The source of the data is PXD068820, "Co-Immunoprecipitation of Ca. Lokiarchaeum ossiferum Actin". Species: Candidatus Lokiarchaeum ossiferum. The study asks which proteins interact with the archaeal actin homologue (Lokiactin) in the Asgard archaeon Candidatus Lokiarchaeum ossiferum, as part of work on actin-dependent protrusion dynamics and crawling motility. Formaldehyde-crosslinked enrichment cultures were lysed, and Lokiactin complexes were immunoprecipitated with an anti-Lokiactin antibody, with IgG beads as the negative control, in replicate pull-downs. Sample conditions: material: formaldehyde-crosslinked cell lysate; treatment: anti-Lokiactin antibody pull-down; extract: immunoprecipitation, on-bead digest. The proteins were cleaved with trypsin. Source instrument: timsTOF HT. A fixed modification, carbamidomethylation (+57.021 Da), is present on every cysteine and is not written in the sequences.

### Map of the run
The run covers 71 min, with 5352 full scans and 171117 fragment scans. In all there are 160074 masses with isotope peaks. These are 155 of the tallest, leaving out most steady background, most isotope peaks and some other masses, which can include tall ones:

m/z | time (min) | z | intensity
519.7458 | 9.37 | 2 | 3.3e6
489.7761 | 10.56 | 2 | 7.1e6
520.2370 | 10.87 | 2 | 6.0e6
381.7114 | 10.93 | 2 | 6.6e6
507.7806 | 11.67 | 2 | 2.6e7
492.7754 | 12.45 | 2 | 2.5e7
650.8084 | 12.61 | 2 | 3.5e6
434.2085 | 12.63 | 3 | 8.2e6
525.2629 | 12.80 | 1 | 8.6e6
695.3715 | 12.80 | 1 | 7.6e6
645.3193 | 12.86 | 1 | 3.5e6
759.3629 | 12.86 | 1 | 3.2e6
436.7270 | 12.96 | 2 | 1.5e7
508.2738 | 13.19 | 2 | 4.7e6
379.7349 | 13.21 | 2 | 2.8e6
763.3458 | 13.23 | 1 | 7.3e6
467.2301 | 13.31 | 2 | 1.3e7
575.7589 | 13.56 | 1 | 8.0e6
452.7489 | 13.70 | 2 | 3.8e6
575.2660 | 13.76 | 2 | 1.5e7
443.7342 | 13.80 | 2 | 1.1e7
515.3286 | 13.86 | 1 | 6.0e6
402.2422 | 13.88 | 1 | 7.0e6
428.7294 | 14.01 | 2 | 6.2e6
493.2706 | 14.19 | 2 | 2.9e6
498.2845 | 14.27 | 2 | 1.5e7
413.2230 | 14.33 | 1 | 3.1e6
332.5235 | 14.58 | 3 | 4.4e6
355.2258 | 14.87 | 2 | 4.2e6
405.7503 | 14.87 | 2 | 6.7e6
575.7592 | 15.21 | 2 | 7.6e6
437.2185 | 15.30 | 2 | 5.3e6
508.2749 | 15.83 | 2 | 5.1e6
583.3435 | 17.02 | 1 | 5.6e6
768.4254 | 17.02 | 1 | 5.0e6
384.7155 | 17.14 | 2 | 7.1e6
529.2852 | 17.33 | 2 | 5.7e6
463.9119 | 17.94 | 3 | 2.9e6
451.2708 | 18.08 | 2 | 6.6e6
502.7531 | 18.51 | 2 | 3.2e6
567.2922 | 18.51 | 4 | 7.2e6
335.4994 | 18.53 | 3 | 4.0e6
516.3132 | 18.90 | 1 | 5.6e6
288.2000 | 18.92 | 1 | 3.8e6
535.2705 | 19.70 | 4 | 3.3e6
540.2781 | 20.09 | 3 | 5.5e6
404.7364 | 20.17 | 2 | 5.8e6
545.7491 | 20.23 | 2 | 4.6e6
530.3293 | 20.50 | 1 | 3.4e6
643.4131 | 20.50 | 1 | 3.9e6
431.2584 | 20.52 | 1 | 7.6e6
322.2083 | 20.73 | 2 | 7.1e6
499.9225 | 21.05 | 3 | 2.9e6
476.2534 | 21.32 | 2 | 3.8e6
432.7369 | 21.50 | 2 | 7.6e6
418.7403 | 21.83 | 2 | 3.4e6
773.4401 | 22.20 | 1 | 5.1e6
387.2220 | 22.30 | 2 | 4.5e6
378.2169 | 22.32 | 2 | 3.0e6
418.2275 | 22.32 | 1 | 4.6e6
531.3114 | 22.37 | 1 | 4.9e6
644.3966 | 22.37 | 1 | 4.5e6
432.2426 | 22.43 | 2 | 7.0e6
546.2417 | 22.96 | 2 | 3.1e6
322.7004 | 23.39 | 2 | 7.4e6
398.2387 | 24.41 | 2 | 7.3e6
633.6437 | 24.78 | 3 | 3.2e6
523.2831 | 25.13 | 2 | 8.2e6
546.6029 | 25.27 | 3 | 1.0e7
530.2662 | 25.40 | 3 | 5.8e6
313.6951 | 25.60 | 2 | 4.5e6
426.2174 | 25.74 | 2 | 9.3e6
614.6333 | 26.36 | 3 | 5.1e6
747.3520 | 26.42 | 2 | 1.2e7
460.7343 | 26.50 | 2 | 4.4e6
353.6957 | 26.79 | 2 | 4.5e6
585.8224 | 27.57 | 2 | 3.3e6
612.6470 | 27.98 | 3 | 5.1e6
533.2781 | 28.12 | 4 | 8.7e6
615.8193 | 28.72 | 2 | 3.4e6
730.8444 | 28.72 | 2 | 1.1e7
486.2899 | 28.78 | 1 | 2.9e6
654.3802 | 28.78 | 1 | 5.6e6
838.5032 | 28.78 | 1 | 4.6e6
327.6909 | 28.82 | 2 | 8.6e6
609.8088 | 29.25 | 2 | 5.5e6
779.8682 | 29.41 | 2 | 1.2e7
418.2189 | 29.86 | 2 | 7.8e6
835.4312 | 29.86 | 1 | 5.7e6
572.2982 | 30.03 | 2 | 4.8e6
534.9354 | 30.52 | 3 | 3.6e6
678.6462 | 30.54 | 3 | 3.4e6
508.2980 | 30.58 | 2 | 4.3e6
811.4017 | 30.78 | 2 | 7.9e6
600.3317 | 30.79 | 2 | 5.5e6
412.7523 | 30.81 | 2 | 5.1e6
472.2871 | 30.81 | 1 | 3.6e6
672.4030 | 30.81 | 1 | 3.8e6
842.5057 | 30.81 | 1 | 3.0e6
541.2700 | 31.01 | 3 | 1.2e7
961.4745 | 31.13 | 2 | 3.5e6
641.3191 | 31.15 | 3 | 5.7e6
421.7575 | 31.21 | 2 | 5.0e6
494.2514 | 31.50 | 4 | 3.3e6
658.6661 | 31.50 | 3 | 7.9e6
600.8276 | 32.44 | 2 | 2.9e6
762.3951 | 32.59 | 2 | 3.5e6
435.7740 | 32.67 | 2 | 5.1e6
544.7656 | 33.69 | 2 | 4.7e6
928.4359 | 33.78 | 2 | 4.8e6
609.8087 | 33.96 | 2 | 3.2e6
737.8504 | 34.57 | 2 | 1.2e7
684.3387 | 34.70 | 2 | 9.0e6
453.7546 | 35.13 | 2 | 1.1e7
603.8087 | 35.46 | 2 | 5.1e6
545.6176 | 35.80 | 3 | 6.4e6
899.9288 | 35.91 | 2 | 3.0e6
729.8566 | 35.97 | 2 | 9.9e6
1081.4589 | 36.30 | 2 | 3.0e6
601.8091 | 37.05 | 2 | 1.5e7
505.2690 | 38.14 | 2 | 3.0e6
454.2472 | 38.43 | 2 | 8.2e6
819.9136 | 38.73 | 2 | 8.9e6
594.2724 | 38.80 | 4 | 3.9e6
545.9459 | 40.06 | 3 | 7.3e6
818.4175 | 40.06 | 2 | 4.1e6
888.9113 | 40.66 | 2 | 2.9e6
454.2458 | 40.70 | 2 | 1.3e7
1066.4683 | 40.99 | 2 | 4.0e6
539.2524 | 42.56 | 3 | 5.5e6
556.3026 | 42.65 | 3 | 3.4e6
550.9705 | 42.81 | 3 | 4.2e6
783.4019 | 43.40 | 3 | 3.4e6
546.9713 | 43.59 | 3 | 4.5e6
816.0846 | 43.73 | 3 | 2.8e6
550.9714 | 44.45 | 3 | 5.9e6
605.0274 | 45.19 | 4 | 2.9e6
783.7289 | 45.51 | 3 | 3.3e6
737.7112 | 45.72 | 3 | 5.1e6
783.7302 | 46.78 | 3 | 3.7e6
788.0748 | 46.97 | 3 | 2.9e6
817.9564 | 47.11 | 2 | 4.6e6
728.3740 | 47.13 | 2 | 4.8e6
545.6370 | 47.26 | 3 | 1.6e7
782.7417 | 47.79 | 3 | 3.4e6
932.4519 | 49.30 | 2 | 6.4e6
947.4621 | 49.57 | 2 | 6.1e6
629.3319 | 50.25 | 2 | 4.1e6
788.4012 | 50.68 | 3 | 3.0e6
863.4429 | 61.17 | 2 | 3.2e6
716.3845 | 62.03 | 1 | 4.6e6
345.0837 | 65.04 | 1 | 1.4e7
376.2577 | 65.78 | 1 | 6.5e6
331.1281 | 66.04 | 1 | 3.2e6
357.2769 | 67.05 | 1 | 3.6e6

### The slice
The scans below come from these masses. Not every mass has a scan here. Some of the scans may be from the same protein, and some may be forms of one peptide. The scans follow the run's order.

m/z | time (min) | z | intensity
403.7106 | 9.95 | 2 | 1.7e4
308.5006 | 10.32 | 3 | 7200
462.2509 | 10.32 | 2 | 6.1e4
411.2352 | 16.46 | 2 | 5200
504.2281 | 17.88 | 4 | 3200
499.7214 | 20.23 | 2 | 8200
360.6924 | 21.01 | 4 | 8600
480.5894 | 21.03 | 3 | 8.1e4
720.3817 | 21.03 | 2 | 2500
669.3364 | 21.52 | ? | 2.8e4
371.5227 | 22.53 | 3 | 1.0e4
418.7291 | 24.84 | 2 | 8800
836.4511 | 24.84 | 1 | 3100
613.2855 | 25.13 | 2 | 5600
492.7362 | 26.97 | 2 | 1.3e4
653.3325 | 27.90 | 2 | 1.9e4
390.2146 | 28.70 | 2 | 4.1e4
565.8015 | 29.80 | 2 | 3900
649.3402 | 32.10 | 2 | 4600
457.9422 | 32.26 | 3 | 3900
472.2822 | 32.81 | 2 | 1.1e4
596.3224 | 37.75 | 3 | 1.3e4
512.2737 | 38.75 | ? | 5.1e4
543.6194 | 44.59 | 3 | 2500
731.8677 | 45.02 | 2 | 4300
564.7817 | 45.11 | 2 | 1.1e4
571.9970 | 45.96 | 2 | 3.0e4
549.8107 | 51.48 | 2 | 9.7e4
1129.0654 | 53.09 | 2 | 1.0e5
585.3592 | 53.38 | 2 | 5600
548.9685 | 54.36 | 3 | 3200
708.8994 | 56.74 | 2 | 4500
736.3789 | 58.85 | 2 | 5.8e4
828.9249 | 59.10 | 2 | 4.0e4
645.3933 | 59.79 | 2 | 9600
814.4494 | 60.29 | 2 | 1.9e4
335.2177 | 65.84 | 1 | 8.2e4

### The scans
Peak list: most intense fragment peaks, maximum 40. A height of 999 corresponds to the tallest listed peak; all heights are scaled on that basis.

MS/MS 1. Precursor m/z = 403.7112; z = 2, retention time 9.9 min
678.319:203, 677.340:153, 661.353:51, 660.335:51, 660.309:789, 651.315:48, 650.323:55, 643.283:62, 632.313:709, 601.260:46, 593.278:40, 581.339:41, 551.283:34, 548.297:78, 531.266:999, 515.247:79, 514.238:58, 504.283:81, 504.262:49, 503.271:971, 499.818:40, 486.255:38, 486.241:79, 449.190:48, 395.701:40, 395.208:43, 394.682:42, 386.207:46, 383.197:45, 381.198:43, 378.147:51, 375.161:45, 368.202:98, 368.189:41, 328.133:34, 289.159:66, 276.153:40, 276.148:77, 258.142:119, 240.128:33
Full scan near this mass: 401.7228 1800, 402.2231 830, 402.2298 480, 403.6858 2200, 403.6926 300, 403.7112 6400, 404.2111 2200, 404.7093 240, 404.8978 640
Suggested sequence: RGGPYEK, favoured
Protein: ATP citrate synthase (NEF87_000073, A0ABY6HKG4), if the peptide is right
Peak labels: 258.142 [y2-H2O]; 276.153 [y2]; 368.202 [b4]; 503.271 [a5]; 514.238 [b5-NH3]; 531.266 [b5]; 632.313 [a6]; 643.283 [b6-NH3]; 650.323 [y6]; 660.309 [b6]

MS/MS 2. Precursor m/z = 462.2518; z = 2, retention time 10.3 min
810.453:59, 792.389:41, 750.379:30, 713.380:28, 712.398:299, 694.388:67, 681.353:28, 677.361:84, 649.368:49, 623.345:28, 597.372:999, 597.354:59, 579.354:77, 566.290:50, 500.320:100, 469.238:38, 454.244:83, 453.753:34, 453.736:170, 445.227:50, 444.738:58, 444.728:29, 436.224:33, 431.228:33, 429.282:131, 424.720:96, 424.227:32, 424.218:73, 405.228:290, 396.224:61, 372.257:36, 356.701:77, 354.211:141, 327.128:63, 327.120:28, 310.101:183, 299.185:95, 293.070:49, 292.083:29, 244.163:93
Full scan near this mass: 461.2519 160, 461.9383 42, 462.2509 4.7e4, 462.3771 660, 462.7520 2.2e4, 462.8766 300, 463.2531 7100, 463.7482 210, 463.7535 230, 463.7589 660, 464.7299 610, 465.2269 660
Suggested sequence: NPDPAGKPK, secure
Protein: ATP citrate synthase (NEF87_000073, A0ABY6HKG4)
Peak labels: 244.163 [y2]; 299.185 [y6²⁺]; 310.101 [b3-NH3]; 327.128 [b3]; 354.211 [int PAGK]; 356.701 [y7²⁺]; 372.257 [y3]; 396.224 [y8-H2O²⁺]; 405.228 [y8²⁺]; 429.282 [y4]; 453.736 [p-NH3²⁺]; 500.320 [y5]; 566.290 [int PDPAGK]; 597.372 [y6]; 694.388 [y7-H2O]; 712.398 [y7]

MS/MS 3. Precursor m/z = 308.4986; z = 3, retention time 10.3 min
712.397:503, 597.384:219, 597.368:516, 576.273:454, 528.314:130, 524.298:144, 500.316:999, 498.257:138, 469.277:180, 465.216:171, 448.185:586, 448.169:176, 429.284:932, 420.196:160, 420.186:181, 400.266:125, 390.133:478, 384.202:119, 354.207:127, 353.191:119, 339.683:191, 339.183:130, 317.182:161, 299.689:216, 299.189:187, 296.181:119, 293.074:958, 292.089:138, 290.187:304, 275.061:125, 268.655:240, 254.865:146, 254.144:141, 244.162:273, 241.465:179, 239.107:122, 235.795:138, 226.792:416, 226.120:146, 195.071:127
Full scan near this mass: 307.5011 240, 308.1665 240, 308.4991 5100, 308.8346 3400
The same neutral mass as scan 2, at another charge and at about the same time. The peaks in common include scan 2's y2, y4, y5, y6, y6²⁺ and y7.
Suggested sequence: NPDPAGKPK, probable
Protein: ATP citrate synthase (NEF87_000073, A0ABY6HKG4)
Peak labels: 226.120 [int PAG]; 244.162 [y2]; 299.189 [y6²⁺]; 429.284 [y4]; 500.316 [y5]; 597.368 [y6]; 712.397 [y7]

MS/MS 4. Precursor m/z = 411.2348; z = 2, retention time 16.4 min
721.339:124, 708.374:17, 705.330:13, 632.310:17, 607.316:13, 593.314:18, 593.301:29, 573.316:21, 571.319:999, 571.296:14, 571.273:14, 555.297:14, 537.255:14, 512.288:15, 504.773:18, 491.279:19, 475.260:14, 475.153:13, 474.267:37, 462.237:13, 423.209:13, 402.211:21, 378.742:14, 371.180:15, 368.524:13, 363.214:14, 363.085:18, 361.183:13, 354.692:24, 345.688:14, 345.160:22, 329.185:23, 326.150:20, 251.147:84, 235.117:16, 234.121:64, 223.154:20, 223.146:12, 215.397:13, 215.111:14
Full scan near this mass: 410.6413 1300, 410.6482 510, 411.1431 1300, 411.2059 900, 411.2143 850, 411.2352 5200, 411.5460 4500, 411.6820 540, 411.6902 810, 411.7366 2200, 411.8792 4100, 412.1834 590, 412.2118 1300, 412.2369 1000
Suggested sequence: IHPIEGR, probable
Protein: Adenylosuccinate lyase (NEF87_003996, A0ABY6HW12)
Peak labels: 215.111 [y2-NH3]; 223.154 [a2]; 235.117 [int HP]; 251.147 [b2]; 345.688 [y6-H2O²⁺]; 354.692 [y6²⁺]; 361.183 [y3]; 474.267 [y4]; 571.319 [y5]; 708.374 [y6]

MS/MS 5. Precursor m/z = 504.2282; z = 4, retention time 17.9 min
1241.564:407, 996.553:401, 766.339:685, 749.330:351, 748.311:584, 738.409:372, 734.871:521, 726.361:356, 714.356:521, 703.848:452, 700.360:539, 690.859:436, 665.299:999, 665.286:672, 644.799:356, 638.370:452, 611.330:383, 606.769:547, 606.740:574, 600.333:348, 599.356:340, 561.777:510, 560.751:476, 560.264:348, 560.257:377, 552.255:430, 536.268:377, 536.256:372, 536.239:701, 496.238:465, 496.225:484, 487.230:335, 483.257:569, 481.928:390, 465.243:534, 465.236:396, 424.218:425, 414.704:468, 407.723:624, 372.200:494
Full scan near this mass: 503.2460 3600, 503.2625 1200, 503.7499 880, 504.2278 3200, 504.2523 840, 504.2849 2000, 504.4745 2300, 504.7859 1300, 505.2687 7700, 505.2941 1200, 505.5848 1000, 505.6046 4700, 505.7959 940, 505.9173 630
Suggested sequence: DRTYETEEYTDHRGNK, probable
Protein: SDR family oxidoreductase (NEF87_002424, A0ABY6HUL1)
Peak labels: 487.230 [y8-NH3²⁺]; 536.239 [b4]; 560.264 [y9²⁺]; 611.330 [y5]; 665.286 [b5]; 726.361 [y6]; 766.339 [b6]

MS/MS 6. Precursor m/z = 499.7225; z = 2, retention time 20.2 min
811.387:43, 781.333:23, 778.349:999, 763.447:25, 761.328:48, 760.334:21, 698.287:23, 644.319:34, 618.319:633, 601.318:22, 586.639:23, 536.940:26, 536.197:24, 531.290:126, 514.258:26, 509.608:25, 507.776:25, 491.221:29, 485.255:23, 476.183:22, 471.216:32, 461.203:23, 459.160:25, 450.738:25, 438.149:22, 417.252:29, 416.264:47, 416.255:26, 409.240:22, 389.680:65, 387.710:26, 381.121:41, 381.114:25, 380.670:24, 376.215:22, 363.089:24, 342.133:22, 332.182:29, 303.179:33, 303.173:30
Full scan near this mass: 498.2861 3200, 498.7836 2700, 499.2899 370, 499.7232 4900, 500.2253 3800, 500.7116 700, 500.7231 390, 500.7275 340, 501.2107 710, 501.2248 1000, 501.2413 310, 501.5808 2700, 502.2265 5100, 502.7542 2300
Suggested sequence: GYCSDIQR, secure
Protein: Methionine aminopeptidase 1, mitochondrial (NEF87_004617, A0ABY6HXT1)
Peak labels: 303.179 [y2]; 380.670 [y6-H2O²⁺]; 381.121 [b3]; 389.680 [y6²⁺]; 416.264 [y3]; 471.216 [y7²⁺]; 476.183 [int CSDI]; 514.258 [y4-NH3]; 531.290 [y4]; 618.319 [y5]; 760.334 [y6-H2O]; 761.328 [y6-NH3]; 778.349 [y6]

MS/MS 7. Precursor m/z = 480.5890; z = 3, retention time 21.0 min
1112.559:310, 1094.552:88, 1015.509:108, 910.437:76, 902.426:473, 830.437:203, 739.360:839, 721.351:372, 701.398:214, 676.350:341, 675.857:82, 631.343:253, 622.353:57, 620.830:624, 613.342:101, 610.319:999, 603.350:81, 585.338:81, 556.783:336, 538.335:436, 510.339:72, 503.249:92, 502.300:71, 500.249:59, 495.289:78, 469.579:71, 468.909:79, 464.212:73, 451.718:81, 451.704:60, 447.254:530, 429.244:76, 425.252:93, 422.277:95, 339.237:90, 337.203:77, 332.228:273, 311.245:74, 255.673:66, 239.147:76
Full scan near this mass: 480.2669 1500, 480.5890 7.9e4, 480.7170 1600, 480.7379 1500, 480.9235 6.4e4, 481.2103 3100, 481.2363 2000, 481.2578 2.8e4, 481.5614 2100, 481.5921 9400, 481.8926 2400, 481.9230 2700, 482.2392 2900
Suggested sequence: AQKPIYEYDGKK, secure
Protein: ATP citrate synthase (NEF87_000073, A0ABY6HKG4)
Peak labels: 332.228 [y3]; 339.237 [int KPI]; 425.252 [b4]; 429.244 [y4-H2O]; 447.254 [y4]; 451.718 [y7²⁺]; 464.212 [int YDGK]; 502.300 [int KPIY]; 503.249 [int PIYE]; 510.339 [a5]; 538.335 [b5]; 556.783 [y9²⁺]; 610.319 [y5]; 620.830 [y10²⁺]; 675.857 [y11-H2O²⁺]; 676.350 [y11-NH3²⁺]; 701.398 [b6]; 721.351 [y6-H2O]; 739.360 [y6]; 830.437 [b7]; 902.426 [y7]; 1015.509 [y8]; 1094.552 [y9-H2O]; 1112.559 [y9]

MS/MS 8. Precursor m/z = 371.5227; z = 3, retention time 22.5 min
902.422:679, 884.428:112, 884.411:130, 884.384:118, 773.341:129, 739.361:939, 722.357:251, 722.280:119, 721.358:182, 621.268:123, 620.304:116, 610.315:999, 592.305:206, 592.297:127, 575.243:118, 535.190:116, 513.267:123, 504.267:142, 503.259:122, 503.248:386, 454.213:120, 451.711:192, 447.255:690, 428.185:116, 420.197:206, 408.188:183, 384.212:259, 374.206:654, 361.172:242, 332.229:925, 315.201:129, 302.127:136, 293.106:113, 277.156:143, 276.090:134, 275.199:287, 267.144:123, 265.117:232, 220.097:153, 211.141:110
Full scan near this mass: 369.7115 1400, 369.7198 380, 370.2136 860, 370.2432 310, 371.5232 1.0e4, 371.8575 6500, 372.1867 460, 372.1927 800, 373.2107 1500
Relative to scan 7, this peptide measures about 327.20 Da lighter. Recurring here: that scan's y3, y4, y5, y6, y7 and y7²⁺. Moved by the same mass: scan 7's b5 to 211.141 (b2 here), b6 to 374.206 (b3 here), b7 to 503.248 (b4 here).
Suggested sequence: PIYEYDGKK, secure
Protein: ATP citrate synthase (NEF87_000073, A0ABY6HKG4)
Peak labels: 211.141 [b2]; 277.156 [int IY]; 315.201 [y3-NH3]; 332.229 [y3]; 361.172 [y6-H2O²⁺]; 374.206 [b3]; 447.255 [y4]; 451.711 [y7²⁺]; 503.248 [b4]; 592.305 [y5-H2O]; 610.315 [y5]; 721.358 [y6-H2O]; 739.361 [y6]; 884.411 [y7-H2O]; 902.422 [y7]

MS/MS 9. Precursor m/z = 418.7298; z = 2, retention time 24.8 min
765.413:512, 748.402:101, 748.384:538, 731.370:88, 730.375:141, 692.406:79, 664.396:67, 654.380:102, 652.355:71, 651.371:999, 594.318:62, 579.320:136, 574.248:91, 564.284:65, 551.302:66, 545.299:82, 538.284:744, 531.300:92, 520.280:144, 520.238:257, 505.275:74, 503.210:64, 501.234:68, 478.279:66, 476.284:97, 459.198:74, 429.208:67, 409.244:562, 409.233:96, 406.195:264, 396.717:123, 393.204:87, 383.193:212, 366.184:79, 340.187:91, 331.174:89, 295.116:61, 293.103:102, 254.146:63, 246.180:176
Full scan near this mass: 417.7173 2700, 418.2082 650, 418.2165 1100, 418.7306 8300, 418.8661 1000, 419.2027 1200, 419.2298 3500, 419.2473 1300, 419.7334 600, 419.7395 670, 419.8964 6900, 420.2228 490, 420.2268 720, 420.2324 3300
Suggested sequence: ANLEYVK, probable
Protein: Adenylosuccinate lyase (NEF87_003996, A0ABY6HW12)
Peak labels: 246.180 [y2]; 406.195 [int LEY]; 409.244 [y3]; 520.238 [int NLEY]; 520.280 [y4-H2O]; 538.284 [y4]; 574.248 [b5-NH3]; 651.371 [y5]; 748.384 [y6-NH3]; 765.413 [y6]

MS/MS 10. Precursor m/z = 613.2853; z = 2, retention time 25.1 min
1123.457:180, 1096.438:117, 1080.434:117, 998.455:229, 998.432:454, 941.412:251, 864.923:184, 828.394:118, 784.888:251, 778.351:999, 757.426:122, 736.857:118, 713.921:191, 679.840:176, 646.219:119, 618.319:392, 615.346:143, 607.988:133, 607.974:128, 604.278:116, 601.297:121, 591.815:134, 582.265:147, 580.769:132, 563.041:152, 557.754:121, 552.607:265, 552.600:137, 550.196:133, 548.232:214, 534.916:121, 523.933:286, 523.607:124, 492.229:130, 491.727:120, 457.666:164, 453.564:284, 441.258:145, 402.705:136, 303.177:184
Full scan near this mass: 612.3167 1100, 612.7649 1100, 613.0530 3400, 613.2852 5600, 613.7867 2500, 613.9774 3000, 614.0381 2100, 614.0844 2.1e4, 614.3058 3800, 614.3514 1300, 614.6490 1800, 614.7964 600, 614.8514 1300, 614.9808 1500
Relative to scan 6, the neutral mass is about 227.13 Da heavier. Recurring here: scan 6's y2, y5 and y6.
Suggested sequence: LNGYCSDIQR, secure
Protein: Methionine aminopeptidase 1, mitochondrial (NEF87_004617, A0ABY6HXT1)
Peak labels: 303.177 [y2]; 548.232 [y9-NH3²⁺]; 601.297 [y5-NH3]; 604.278 [p-H2O²⁺]; 618.319 [y5]; 778.351 [y6]; 941.412 [y7]; 998.432 [y8]

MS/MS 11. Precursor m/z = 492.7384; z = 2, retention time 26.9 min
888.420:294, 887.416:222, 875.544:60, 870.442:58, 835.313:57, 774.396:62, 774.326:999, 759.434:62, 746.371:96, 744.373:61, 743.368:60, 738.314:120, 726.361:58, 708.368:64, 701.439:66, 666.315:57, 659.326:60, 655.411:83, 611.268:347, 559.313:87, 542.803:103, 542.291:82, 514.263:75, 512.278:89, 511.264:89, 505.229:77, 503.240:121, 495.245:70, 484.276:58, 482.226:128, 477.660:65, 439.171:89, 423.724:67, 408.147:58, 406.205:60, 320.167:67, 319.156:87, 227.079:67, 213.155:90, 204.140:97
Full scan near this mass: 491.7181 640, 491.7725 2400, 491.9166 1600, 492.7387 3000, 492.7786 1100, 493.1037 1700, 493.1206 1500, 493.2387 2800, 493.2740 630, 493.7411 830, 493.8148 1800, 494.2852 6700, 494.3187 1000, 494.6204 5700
Compared with scan 8, the neutral mass is about 128.08 Da lighter. Shifted by that mass: scan 8's y5 to 482.226 (y4 here), y6 to 611.268 (y5 here), y7 to 774.326 (y6 here).
Suggested sequence: PIYEYDGK, secure
Protein: ATP citrate synthase (NEF87_000073, A0ABY6HKG4)
Peak labels: 319.156 [y3]; 482.226 [y4]; 611.268 [y5]; 666.315 [b5]; 774.326 [y6]; 887.416 [y7]

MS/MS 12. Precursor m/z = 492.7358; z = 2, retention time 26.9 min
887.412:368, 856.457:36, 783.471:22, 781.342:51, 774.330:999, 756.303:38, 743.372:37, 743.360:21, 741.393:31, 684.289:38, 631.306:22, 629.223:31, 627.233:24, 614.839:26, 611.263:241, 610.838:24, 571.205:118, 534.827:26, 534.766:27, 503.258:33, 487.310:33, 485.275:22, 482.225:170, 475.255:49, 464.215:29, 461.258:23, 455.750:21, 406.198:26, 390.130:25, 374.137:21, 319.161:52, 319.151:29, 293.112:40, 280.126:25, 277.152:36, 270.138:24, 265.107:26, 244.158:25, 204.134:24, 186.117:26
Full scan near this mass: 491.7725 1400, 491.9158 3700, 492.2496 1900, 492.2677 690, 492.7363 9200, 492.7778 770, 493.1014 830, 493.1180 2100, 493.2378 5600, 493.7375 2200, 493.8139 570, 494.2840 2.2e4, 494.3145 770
The same precursor as scan 11 and at about the same time. Shared peaks include scan 11's y3, y4, y5, y6 and y7.
Suggested sequence: PIYEYDGK, secure
Protein: ATP citrate synthase (NEF87_000073, A0ABY6HKG4)
Peak labels: 204.134 [y2]; 277.152 [int IY]; 293.112 [int YE]; 319.161 [y3]; 406.198 [int IYE]; 464.215 [y4-H2O]; 482.225 [y4]; 571.205 [int YEYD]; 611.263 [y5]; 774.330 [y6]; 781.342 [b6]; 887.412 [y7]

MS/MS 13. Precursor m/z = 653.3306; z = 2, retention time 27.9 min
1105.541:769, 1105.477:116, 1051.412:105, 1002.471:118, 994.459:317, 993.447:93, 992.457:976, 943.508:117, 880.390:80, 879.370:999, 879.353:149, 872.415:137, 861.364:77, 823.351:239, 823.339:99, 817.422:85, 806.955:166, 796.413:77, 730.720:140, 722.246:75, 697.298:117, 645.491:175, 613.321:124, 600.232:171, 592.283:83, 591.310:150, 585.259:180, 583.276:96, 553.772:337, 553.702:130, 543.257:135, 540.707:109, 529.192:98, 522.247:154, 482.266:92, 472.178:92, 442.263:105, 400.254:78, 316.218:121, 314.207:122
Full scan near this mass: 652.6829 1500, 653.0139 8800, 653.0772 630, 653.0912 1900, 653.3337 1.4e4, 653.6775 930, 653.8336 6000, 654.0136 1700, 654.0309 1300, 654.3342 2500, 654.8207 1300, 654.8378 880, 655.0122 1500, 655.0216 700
Suggested sequence: TVILGEGDSSAEK, probable
Protein: Methionine aminopeptidase 1, mitochondrial (NEF87_004617, A0ABY6HXT1)
Peak labels: 314.207 [b3]; 861.364 [y9-H2O]; 879.370 [y9]; 992.457 [y10]; 1105.541 [y11]

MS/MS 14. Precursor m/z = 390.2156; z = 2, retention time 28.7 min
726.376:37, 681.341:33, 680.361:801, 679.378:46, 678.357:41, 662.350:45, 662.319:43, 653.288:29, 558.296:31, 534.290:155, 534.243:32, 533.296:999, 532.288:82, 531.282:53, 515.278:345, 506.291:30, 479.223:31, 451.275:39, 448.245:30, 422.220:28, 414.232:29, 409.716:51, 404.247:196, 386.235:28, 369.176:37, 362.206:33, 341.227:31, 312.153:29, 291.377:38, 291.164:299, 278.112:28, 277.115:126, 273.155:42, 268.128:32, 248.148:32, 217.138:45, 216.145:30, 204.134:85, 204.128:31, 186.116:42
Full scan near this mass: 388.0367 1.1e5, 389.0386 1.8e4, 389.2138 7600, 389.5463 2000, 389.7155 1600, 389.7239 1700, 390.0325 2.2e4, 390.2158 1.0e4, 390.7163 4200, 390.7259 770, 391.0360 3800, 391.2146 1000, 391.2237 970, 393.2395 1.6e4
Suggested sequence: VFEISGK, secure
Protein: ATP citrate synthase (NEF87_000073, A0ABY6HKG4)
Peak labels: 204.134 [y2]; 273.155 [y3-H2O]; 277.115 [int FE]; 291.164 [y3]; 386.235 [y4-H2O]; 404.247 [y4]; 515.278 [y5-H2O]; 533.296 [y5]; 558.296 [b5-H2O]; 662.350 [y6-H2O]; 680.361 [y6]

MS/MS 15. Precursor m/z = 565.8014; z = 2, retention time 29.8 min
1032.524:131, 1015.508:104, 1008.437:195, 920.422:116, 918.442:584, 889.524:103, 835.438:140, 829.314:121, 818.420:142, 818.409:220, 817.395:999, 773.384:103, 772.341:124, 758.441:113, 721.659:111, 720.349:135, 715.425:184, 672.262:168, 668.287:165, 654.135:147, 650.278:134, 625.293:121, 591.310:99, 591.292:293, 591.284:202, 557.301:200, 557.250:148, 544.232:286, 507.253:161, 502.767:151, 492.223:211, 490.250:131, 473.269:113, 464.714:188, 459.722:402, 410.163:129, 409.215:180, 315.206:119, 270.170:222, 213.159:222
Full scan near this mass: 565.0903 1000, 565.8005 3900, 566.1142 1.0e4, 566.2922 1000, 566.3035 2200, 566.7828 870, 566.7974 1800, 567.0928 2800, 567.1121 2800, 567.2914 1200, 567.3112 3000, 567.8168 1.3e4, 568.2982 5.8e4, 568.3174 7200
Suggested sequence: VLTPETDIDK, secure
Protein: ATP citrate synthase (NEF87_000073, A0ABY6HKG4)
Peak labels: 213.159 [b2]; 459.722 [y8²⁺]; 490.250 [y4]; 507.253 [y9-H2O²⁺]; 591.292 [y5]; 720.349 [y6]; 817.395 [y7]; 918.442 [y8]

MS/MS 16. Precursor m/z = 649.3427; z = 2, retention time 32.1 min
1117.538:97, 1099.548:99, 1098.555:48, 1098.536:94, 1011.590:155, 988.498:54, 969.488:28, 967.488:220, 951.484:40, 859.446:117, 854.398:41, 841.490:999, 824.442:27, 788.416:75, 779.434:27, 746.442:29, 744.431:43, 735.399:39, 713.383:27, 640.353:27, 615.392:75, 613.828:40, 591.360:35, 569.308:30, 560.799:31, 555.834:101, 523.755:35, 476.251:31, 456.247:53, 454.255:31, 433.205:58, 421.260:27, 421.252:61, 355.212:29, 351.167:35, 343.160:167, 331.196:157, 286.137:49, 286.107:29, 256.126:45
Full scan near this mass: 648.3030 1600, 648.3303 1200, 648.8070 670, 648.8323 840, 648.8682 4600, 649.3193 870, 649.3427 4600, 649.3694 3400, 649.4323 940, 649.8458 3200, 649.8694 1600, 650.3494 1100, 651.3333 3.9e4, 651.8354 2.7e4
Suggested sequence: AKFESSGFIPSK, secure
Protein: Uncharacterized protein (NEF87_004597, A0ABY6HZK1)
Peak labels: 331.196 [y3]; 476.251 [b4]; 591.360 [y5]; 613.828 [y11²⁺]; 735.399 [y7]; 854.398 [b8]; 951.484 [y9]; 967.488 [b9]; 1098.555 [y10]
Probably co-isolated: DAVGIPEAQLRK/2 at m/z 648.87, with 343.160 [b4]; 456.247 [b5]; 615.392 [y5]; 841.490 [y7]; 1011.590 [y9]

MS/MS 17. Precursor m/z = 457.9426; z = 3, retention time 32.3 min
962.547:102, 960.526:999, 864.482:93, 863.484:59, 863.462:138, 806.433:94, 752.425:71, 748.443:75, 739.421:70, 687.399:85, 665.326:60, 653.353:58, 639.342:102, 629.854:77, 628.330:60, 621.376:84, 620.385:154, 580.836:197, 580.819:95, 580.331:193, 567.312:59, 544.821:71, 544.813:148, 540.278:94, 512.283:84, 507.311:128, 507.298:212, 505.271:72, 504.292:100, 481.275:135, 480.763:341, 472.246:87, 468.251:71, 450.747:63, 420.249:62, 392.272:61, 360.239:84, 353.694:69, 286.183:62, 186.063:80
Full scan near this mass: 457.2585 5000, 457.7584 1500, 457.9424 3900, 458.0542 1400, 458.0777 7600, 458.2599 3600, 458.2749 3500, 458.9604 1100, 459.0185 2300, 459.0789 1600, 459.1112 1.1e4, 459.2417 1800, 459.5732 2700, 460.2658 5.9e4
Suggested sequence: LVAKPDQLFGKR, secure
Protein: ATP citrate synthase (NEF87_000073, A0ABY6HKG4)
Peak labels: 286.183 [y2-NH3]; 360.239 [y3]; 420.249 [y11³⁺]; 472.246 [y8-NH3²⁺]; 480.763 [y8²⁺]; 507.298 [y4]; 544.813 [y9²⁺]; 580.331 [y10²⁺]; 580.836 [y10²⁺ isotope]; 620.385 [y5]; 748.443 [y6]; 752.425 [b7]; 863.484 [y7]; 960.526 [y8]

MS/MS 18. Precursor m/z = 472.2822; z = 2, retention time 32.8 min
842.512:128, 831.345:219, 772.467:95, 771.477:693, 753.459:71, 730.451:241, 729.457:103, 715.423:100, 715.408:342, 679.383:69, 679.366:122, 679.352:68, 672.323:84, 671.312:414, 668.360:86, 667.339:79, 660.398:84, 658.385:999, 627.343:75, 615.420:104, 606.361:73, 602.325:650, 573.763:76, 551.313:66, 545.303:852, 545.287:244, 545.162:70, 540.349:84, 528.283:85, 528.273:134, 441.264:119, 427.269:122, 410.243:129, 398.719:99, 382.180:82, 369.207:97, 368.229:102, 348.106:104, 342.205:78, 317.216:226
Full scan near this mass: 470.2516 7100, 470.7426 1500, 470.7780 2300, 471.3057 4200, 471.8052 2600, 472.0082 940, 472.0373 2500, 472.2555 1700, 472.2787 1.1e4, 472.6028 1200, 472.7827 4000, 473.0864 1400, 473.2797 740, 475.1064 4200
Suggested sequence: TALIGGNLGK, secure
Protein: SDR family oxidoreductase (NEF87_002424, A0ABY6HUL1)
Peak labels: 317.216 [y3]; 528.273 [y6-NH3]; 545.303 [y6]; 627.343 [b7]; 658.385 [y7]; 771.477 [y8]; 842.512 [y9]

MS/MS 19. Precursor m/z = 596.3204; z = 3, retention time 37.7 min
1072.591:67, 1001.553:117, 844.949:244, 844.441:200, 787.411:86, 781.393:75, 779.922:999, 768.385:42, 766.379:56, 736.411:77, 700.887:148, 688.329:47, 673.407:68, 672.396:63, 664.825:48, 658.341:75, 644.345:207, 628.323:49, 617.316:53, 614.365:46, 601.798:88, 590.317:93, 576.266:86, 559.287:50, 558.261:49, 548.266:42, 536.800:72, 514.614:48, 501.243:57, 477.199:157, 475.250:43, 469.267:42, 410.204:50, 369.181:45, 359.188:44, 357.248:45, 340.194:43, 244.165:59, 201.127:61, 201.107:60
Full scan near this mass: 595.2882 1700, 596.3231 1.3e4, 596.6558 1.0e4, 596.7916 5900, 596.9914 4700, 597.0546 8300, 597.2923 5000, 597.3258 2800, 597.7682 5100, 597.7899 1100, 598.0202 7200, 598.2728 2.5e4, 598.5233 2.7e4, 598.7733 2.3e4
Suggested sequence: VESALSQAHAELGHLPK, secure
Protein: Adenylosuccinate lyase (NEF87_003996, A0ABY6HW12)
Peak labels: 201.127 [a2]; 244.165 [y2]; 357.248 [y3]; 369.181 [b4-H2O]; 536.800 [y10²⁺]; 590.317 [p-H2O³⁺]; 644.345 [y12²⁺]; 700.887 [y13²⁺]; 736.411 [y14²⁺]; 768.385 [b8-H2O]; 779.922 [y15²⁺]; 844.441 [y16²⁺]; 844.949 [y16²⁺ isotope]; 1001.553 [y9]; 1072.591 [y10]

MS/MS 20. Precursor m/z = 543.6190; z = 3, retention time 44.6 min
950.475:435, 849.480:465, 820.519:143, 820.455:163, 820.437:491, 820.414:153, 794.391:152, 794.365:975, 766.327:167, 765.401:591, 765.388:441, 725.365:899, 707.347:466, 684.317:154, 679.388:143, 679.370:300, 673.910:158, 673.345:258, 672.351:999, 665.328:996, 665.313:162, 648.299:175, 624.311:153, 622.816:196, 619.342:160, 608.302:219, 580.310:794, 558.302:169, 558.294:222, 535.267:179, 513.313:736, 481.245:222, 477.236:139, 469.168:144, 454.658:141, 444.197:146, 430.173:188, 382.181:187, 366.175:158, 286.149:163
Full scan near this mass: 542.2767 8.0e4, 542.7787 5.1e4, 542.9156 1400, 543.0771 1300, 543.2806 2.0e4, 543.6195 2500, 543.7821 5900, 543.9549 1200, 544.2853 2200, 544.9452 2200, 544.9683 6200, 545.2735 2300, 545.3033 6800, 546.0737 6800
Suggested sequence: VWVEHEGLVYLER, secure
Protein: DUF1015 domain-containing protein (NEF87_003666, A0ABY6HV41)
Peak labels: 286.149 [b2]; 366.175 [int VEH]; 481.245 [y8-NH3²⁺]; 558.294 [y9²⁺]; 580.310 [y4]; 622.816 [y10²⁺]; 672.351 [y11²⁺]; 679.370 [y5]; 765.388 [y12²⁺]; 849.480 [y7]; 950.475 [b8]

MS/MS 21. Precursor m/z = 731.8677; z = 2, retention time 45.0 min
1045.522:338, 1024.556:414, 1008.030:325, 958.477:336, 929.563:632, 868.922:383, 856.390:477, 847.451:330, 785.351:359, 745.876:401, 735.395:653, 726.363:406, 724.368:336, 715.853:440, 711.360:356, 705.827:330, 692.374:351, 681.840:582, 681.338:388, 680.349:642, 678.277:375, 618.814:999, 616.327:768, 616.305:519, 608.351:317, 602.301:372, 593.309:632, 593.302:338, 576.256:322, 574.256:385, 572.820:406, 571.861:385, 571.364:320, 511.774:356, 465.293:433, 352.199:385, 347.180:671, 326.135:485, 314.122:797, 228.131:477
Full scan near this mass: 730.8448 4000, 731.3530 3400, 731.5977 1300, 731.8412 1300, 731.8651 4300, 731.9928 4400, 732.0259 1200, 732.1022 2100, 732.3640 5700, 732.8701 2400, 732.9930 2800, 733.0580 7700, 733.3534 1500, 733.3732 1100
Suggested sequence: NLDFTHGAFLAEK, probable
Protein: Adenylosuccinate lyase (NEF87_003996, A0ABY6HW12)
Peak labels: 228.131 [b2]; 326.135 [b3-NH3]; 574.256 [b5-NH3]; 735.395 [y7]; 785.351 [b7]; 856.390 [b8]

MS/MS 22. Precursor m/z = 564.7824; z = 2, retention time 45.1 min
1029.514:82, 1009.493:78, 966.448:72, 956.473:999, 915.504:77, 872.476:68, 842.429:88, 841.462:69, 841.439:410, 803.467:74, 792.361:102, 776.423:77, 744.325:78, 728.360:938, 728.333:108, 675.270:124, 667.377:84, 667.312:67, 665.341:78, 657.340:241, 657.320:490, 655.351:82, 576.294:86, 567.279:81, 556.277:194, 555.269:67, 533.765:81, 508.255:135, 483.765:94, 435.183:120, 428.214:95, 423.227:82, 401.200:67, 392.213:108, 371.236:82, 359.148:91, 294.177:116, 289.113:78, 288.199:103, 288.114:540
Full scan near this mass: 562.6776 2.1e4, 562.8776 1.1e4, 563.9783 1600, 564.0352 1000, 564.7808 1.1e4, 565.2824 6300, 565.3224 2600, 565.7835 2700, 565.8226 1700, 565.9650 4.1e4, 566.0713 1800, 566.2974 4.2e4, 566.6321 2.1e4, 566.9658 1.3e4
Suggested sequence: TADLATFDFK, secure
Protein: ATP citrate synthase (NEF87_000073, A0ABY6HKG4)
Peak labels: 288.114 [b3]; 294.177 [y2]; 401.200 [b4]; 435.183 [int ATFD]; 555.269 [b6-H2O]; 556.277 [y4]; 657.320 [y5]; 728.360 [y6]; 841.439 [y7]; 956.473 [y8]; 1009.493 [y9-H2O]

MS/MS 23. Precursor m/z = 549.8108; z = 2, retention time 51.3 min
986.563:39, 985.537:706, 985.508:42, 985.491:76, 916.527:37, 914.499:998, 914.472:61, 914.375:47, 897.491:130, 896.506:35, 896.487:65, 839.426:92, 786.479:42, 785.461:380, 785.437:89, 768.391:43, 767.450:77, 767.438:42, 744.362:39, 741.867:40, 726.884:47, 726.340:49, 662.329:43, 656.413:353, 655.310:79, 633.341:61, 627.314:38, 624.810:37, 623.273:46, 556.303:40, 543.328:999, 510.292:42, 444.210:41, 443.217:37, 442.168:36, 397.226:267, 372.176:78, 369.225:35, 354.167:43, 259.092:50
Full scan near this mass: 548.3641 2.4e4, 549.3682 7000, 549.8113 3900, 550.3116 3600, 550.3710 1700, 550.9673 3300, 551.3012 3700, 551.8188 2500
Suggested sequence: LAEELPWLK, secure
Protein: ATP citrate synthase (NEF87_000073, A0ABY6HKG4)
Peak labels: 259.092 [int EE]; 354.167 [int EEL-H2O]; 372.176 [int EEL]; 397.226 [int LPW]; 443.217 [b4]; 543.328 [y4]; 556.303 [b5]; 656.413 [y5]; 767.450 [y6-H2O]; 785.461 [y6]; 839.426 [b7]; 896.487 [y7-H2O]; 914.499 [y7]; 985.537 [y8]

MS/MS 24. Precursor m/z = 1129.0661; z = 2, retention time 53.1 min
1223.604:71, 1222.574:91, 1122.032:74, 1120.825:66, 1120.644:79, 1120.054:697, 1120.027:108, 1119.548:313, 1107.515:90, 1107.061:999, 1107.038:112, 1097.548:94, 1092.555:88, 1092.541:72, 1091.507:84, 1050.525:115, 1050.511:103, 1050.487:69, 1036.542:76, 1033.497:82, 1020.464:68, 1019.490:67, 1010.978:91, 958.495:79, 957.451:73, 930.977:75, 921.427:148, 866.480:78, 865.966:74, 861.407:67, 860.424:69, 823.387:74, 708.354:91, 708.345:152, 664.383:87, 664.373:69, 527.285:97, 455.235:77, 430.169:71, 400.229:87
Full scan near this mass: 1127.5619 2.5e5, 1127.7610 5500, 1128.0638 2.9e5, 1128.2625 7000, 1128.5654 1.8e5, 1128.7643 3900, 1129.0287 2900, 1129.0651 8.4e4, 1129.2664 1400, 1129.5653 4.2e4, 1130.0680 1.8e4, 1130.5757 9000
Suggested sequence: EFGRFANVNTIACGPFAEKK as its M+1 isotope, outside chance / EFGRFAN(deam)VNTIACGPFAEKK, outside chance
Protein: SDR family oxidoreductase (NEF87_002424, A0ABY6HUL1), if the peptide is right
Peak labels (first sequence): 708.345 [b6]; 1119.548 [p-H2O²⁺]; 1120.054 [p-NH3²⁺]

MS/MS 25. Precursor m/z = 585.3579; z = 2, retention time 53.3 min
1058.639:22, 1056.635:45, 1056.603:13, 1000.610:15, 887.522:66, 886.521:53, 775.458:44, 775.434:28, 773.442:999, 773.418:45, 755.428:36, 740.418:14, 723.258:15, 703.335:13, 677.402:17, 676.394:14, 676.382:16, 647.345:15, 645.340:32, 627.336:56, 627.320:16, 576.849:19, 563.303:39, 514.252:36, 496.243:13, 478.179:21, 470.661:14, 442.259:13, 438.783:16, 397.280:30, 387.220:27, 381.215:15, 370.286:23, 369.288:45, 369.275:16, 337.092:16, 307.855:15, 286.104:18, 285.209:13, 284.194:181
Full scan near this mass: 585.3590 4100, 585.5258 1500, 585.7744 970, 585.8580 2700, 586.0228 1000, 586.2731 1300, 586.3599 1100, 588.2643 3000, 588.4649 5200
Suggested sequence: LGLIPITSDLK, secure
Protein: DNA-directed RNA polymerase subunit Rpo3 (rpo3, A0ABY6HYW1)
Peak labels: 284.194 [b3]; 369.288 [a4]; 387.220 [y7²⁺]; 397.280 [b4]; 514.252 [int PITSD]; 563.303 [y5]; 576.849 [p-NH3²⁺]; 627.336 [int PITSDL]; 676.382 [y6]; 755.428 [y7-H2O]; 773.442 [y7]; 886.521 [y8]; 1056.635 [y10]

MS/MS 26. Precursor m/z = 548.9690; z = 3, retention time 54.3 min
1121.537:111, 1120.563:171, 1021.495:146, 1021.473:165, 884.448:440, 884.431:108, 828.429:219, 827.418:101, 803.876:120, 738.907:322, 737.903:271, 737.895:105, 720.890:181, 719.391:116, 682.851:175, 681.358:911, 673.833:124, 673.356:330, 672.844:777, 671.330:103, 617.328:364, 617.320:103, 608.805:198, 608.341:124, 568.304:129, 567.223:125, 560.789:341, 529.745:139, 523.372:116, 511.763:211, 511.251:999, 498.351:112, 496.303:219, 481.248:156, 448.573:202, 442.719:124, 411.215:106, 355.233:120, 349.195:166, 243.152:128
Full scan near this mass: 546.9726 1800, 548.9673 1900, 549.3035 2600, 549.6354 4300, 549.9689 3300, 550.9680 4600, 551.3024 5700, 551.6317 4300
Suggested sequence: GLIQIVHGMAEHALR, secure
Protein: Serine aminopeptidase S33 domain-containing protein (NEF87_003948, A0ABY6HVW9)
Peak labels: 355.233 [int LIQ]; 442.719 [y8²⁺]; 496.303 [y4]; 511.251 [y9²⁺]; 560.789 [y10²⁺]; 608.805 [y11-NH3²⁺]; 617.328 [y11²⁺]; 672.844 [y12-NH3²⁺]; 681.358 [y12²⁺]; 737.903 [y13²⁺]; 827.418 [y7]; 884.448 [y8]; 1021.495 [y9]; 1120.563 [y10]

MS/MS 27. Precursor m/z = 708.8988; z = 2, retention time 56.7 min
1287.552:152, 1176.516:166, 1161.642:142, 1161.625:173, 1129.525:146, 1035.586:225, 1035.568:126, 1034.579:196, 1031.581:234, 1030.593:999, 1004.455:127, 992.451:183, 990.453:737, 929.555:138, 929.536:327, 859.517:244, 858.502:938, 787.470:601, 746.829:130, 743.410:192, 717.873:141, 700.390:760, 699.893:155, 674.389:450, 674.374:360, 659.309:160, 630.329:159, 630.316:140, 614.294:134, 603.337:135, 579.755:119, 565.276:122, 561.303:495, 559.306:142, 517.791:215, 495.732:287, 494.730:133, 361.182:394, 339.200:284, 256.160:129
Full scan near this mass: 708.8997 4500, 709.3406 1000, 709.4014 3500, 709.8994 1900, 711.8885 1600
Suggested sequence: IAAMTAAILSLGER, secure
Protein: Roadblock/LAMTOR2 domain-containing protein (NEF87_001343, A0ABY6HNG1)
Peak labels: 361.182 [y3]; 561.303 [y5]; 630.329 [b7]; 674.389 [y6]; 699.893 [p-H2O²⁺]; 700.390 [p-NH3²⁺]; 743.410 [b8]; 787.470 [y7]; 858.502 [y8]; 929.536 [y9]; 1030.593 [y10]; 1161.625 [y11]

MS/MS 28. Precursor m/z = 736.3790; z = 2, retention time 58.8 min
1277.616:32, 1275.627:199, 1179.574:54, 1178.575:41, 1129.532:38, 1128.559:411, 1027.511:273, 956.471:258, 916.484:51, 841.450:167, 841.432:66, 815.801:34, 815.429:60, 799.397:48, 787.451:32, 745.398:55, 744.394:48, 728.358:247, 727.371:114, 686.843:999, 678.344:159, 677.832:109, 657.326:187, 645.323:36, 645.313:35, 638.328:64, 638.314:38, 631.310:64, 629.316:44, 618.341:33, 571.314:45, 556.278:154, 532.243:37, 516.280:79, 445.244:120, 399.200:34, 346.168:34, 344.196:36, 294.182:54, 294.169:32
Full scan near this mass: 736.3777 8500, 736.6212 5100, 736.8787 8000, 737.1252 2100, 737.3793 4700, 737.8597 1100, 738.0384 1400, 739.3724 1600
Compared with scan 22, this peptide measures about 343.19 Da heavier. Recurring here: that scan's y2, y4, y5, y6, y7 and y8. Shifted by that mass: that scan's b3 to 631.310 (b6 here), b4 to 744.394 (b7 here).
Suggested sequence: VPFTADLATFDFK, secure
Protein: ATP citrate synthase (NEF87_000073, A0ABY6HKG4)
Peak labels: 294.182 [y2]; 344.196 [b3]; 445.244 [b4]; 516.280 [b5]; 532.243 [int PFTAD]; 556.278 [y4]; 629.316 [y11-H2O²⁺]; 631.310 [b6]; 638.314 [y11²⁺]; 645.323 [int PFTADL]; 657.326 [y5]; 677.832 [y12-H2O²⁺]; 686.843 [y12²⁺]; 727.371 [p-H2O²⁺]; 728.358 [y6]; 744.394 [b7]; 815.429 [b8]; 841.450 [y7]; 916.484 [b9]; 956.471 [y8]; 1027.511 [y9]; 1128.559 [y10]; 1178.575 [b11]; 1179.574 [b11 isotope]; 1275.627 [y11]

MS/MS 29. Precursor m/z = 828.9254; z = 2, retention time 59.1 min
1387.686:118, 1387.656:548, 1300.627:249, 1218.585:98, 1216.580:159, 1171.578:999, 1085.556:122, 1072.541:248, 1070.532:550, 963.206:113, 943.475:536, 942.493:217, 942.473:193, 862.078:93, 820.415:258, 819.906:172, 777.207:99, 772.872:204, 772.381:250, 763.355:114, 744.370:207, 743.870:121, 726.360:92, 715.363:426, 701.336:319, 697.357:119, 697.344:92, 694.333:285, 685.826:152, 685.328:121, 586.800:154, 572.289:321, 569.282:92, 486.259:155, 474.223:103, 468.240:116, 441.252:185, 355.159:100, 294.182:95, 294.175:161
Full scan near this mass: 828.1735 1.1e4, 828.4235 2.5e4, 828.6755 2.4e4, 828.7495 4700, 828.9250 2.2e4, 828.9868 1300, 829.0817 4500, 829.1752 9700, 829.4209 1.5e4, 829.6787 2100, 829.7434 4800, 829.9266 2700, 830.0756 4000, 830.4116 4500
Suggested sequence: IGVSETQIQEMFFK, secure
Protein: Methionine aminopeptidase 1, mitochondrial (NEF87_004617, A0ABY6HXT1)
Peak labels: 294.182 [y2]; 441.252 [y3]; 468.240 [b5-H2O]; 486.259 [b5]; 569.282 [b6-H2O]; 572.289 [y4]; 685.328 [y11-H2O²⁺]; 685.826 [y11-NH3²⁺]; 694.333 [y11²⁺]; 697.357 [b7-H2O]; 701.336 [y5]; 715.363 [b7]; 743.870 [y12²⁺]; 744.370 [y12²⁺ isotope]; 772.381 [y13²⁺]; 819.906 [p-H2O²⁺]; 820.415 [p-NH3²⁺]; 942.473 [y7]; 1070.532 [y8]; 1085.556 [b10]; 1171.578 [y9]; 1216.580 [b11]; 1300.627 [y10]; 1387.656 [y11]

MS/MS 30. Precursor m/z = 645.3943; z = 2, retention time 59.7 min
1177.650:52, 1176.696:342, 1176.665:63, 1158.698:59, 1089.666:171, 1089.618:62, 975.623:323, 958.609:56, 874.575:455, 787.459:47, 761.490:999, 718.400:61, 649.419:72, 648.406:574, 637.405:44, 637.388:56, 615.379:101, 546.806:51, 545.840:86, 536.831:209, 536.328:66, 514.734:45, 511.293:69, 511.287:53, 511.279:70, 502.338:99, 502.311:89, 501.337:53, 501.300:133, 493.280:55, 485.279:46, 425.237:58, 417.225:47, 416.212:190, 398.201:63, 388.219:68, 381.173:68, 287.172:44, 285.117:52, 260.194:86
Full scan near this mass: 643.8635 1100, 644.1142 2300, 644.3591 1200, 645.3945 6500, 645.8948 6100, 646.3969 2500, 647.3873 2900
Suggested sequence: ISNTLLFQIIK, secure
Protein: Methionine aminopeptidase 1, mitochondrial (NEF87_004617, A0ABY6HXT1)
Peak labels: 260.194 [y2]; 287.172 [a3]; 388.219 [a4]; 398.201 [b4-H2O]; 416.212 [b4]; 501.337 [y4]; 511.287 [b5-H2O]; 536.328 [y9-H2O²⁺]; 648.406 [y5]; 761.490 [y6]; 874.575 [y7]; 975.623 [y8]; 1089.666 [y9]; 1176.696 [y10]

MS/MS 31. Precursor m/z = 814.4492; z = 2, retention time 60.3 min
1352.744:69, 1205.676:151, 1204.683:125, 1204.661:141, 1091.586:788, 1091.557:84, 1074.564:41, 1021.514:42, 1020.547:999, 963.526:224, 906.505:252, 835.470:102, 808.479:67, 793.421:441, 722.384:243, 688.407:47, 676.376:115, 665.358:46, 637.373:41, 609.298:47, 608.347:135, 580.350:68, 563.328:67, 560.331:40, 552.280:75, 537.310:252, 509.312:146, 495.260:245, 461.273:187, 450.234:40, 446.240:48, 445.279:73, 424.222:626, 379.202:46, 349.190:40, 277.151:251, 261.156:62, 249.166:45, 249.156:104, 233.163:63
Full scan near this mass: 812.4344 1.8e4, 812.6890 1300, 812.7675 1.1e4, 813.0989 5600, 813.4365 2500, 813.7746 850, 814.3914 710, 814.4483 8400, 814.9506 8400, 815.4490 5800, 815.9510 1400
Suggested sequence: YLFIAGGIANFTNVK, secure
Protein: ATP citrate synthase (NEF87_000073, A0ABY6HKG4)
Peak labels: 249.156 [a2]; 277.151 [b2]; 424.222 [b3]; 445.279 [int LFIA]; 446.240 [int IANF]; 461.273 [y4]; 509.312 [a4]; 537.310 [b4]; 580.350 [a5]; 608.347 [b5]; 637.373 [a6]; 665.358 [b6]; 676.376 [y13²⁺]; 722.384 [b7]; 793.421 [y7]; 835.470 [b8]; 906.505 [b9]; 963.526 [y9]; 1020.547 [b10]; 1074.564 [y11-NH3]; 1091.586 [y11]; 1204.661 [y12]

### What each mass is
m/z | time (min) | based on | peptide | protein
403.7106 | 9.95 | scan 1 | RGGPYEK (uncertain) | ATP citrate synthase (A0ABY6HKG4), if the peptide is right
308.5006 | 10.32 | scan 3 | NPDPAGKPK | ATP citrate synthase (A0ABY6HKG4)
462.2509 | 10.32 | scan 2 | NPDPAGKPK | ATP citrate synthase (A0ABY6HKG4)
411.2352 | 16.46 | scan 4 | IHPIEGR | Adenylosuccinate lyase (A0ABY6HW12)
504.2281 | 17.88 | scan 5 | DRTYETEEYTDHRGNK | SDR family oxidoreductase (A0ABY6HUL1)
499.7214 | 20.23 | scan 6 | GYCSDIQR | Methionine aminopeptidase 1, mitochondrial (A0ABY6HXT1)
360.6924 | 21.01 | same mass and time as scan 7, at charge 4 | AQKPIYEYDGKK | ATP citrate synthase (A0ABY6HKG4)
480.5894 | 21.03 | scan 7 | AQKPIYEYDGKK | ATP citrate synthase (A0ABY6HKG4)
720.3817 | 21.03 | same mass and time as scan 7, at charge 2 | AQKPIYEYDGKK | ATP citrate synthase (A0ABY6HKG4)
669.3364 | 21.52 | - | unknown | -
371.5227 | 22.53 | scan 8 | PIYEYDGKK | ATP citrate synthase (A0ABY6HKG4)
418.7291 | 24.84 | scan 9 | ANLEYVK | Adenylosuccinate lyase (A0ABY6HW12)
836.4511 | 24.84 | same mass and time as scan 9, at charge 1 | ANLEYVK | Adenylosuccinate lyase (A0ABY6HW12)
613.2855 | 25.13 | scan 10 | LNGYCSDIQR | Methionine aminopeptidase 1, mitochondrial (A0ABY6HXT1)
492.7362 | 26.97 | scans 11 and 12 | PIYEYDGK | ATP citrate synthase (A0ABY6HKG4)
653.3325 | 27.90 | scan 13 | TVILGEGDSSAEK | Methionine aminopeptidase 1, mitochondrial (A0ABY6HXT1)
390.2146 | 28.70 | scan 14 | VFEISGK | ATP citrate synthase (A0ABY6HKG4)
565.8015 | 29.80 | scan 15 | VLTPETDIDK | ATP citrate synthase (A0ABY6HKG4)
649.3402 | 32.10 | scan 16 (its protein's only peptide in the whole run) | AKFESSGFIPSK | Uncharacterized protein (A0ABY6HZK1) (rests on one peptide)
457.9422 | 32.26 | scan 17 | LVAKPDQLFGKR | ATP citrate synthase (A0ABY6HKG4)
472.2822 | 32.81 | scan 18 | TALIGGNLGK | SDR family oxidoreductase (A0ABY6HUL1)
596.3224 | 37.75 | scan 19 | VESALSQAHAELGHLPK | Adenylosuccinate lyase (A0ABY6HW12)
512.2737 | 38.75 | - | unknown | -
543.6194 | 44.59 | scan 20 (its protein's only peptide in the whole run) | VWVEHEGLVYLER | DUF1015 domain-containing protein (A0ABY6HV41) (rests on one peptide)
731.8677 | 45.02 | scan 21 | NLDFTHGAFLAEK | Adenylosuccinate lyase (A0ABY6HW12)
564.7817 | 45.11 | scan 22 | TADLATFDFK | ATP citrate synthase (A0ABY6HKG4)
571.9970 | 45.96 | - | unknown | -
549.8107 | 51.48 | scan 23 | LAEELPWLK | ATP citrate synthase (A0ABY6HKG4)
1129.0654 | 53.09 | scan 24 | EFGRFANVNTIACGPFAEKK as its M+1 isotope (only a guess) | SDR family oxidoreductase (A0ABY6HUL1), if the peptide is right
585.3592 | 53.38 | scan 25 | LGLIPITSDLK | rpo3
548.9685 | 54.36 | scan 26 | GLIQIVHGMAEHALR | Serine aminopeptidase S33 domain-containing protein (A0ABY6HVW9)
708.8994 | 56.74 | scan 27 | IAAMTAAILSLGER | Roadblock/LAMTOR2 domain-containing protein (A0ABY6HNG1)
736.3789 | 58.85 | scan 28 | VPFTADLATFDFK | ATP citrate synthase (A0ABY6HKG4)
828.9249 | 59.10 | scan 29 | IGVSETQIQEMFFK | Methionine aminopeptidase 1, mitochondrial (A0ABY6HXT1)
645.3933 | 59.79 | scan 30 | ISNTLLFQIIK | Methionine aminopeptidase 1, mitochondrial (A0ABY6HXT1)
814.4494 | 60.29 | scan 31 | YLFIAGGIANFTNVK | ATP citrate synthase (A0ABY6HKG4)
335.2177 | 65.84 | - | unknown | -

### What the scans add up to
- Scans 2, 3, 7, 8, 11, 12, 14, 15, 17, 22, 23, 28 and 31: 11 peptides of ATP citrate synthase (NEF87_000073, A0ABY6HKG4). These scans cover residues 2-13, 34-52, 56-67, 93-99, 153-165 and 332-355 of its 427 residues. Scan 1 may belong here too.
- Scans 4, 9, 19 and 21: 4 peptides of Adenylosuccinate lyase (NEF87_003996, A0ABY6HW12). These scans cover residues 6-12, 34-50, 60-66 and 365-377 of its 459 residues.
- Scans 5 and 18: 2 peptides of SDR family oxidoreductase (NEF87_002424, A0ABY6HUL1). These scans cover residues 8-17 and 73-88 of its 286 residues. Scan 24 may belong here too.
- Scans 6, 10, 13, 29 and 30: 5 peptides of Methionine aminopeptidase 1, mitochondrial (NEF87_004617, A0ABY6HXT1). These scans cover residues 33-43, 102-114, 220-233 and 285-294 of its 431 residues.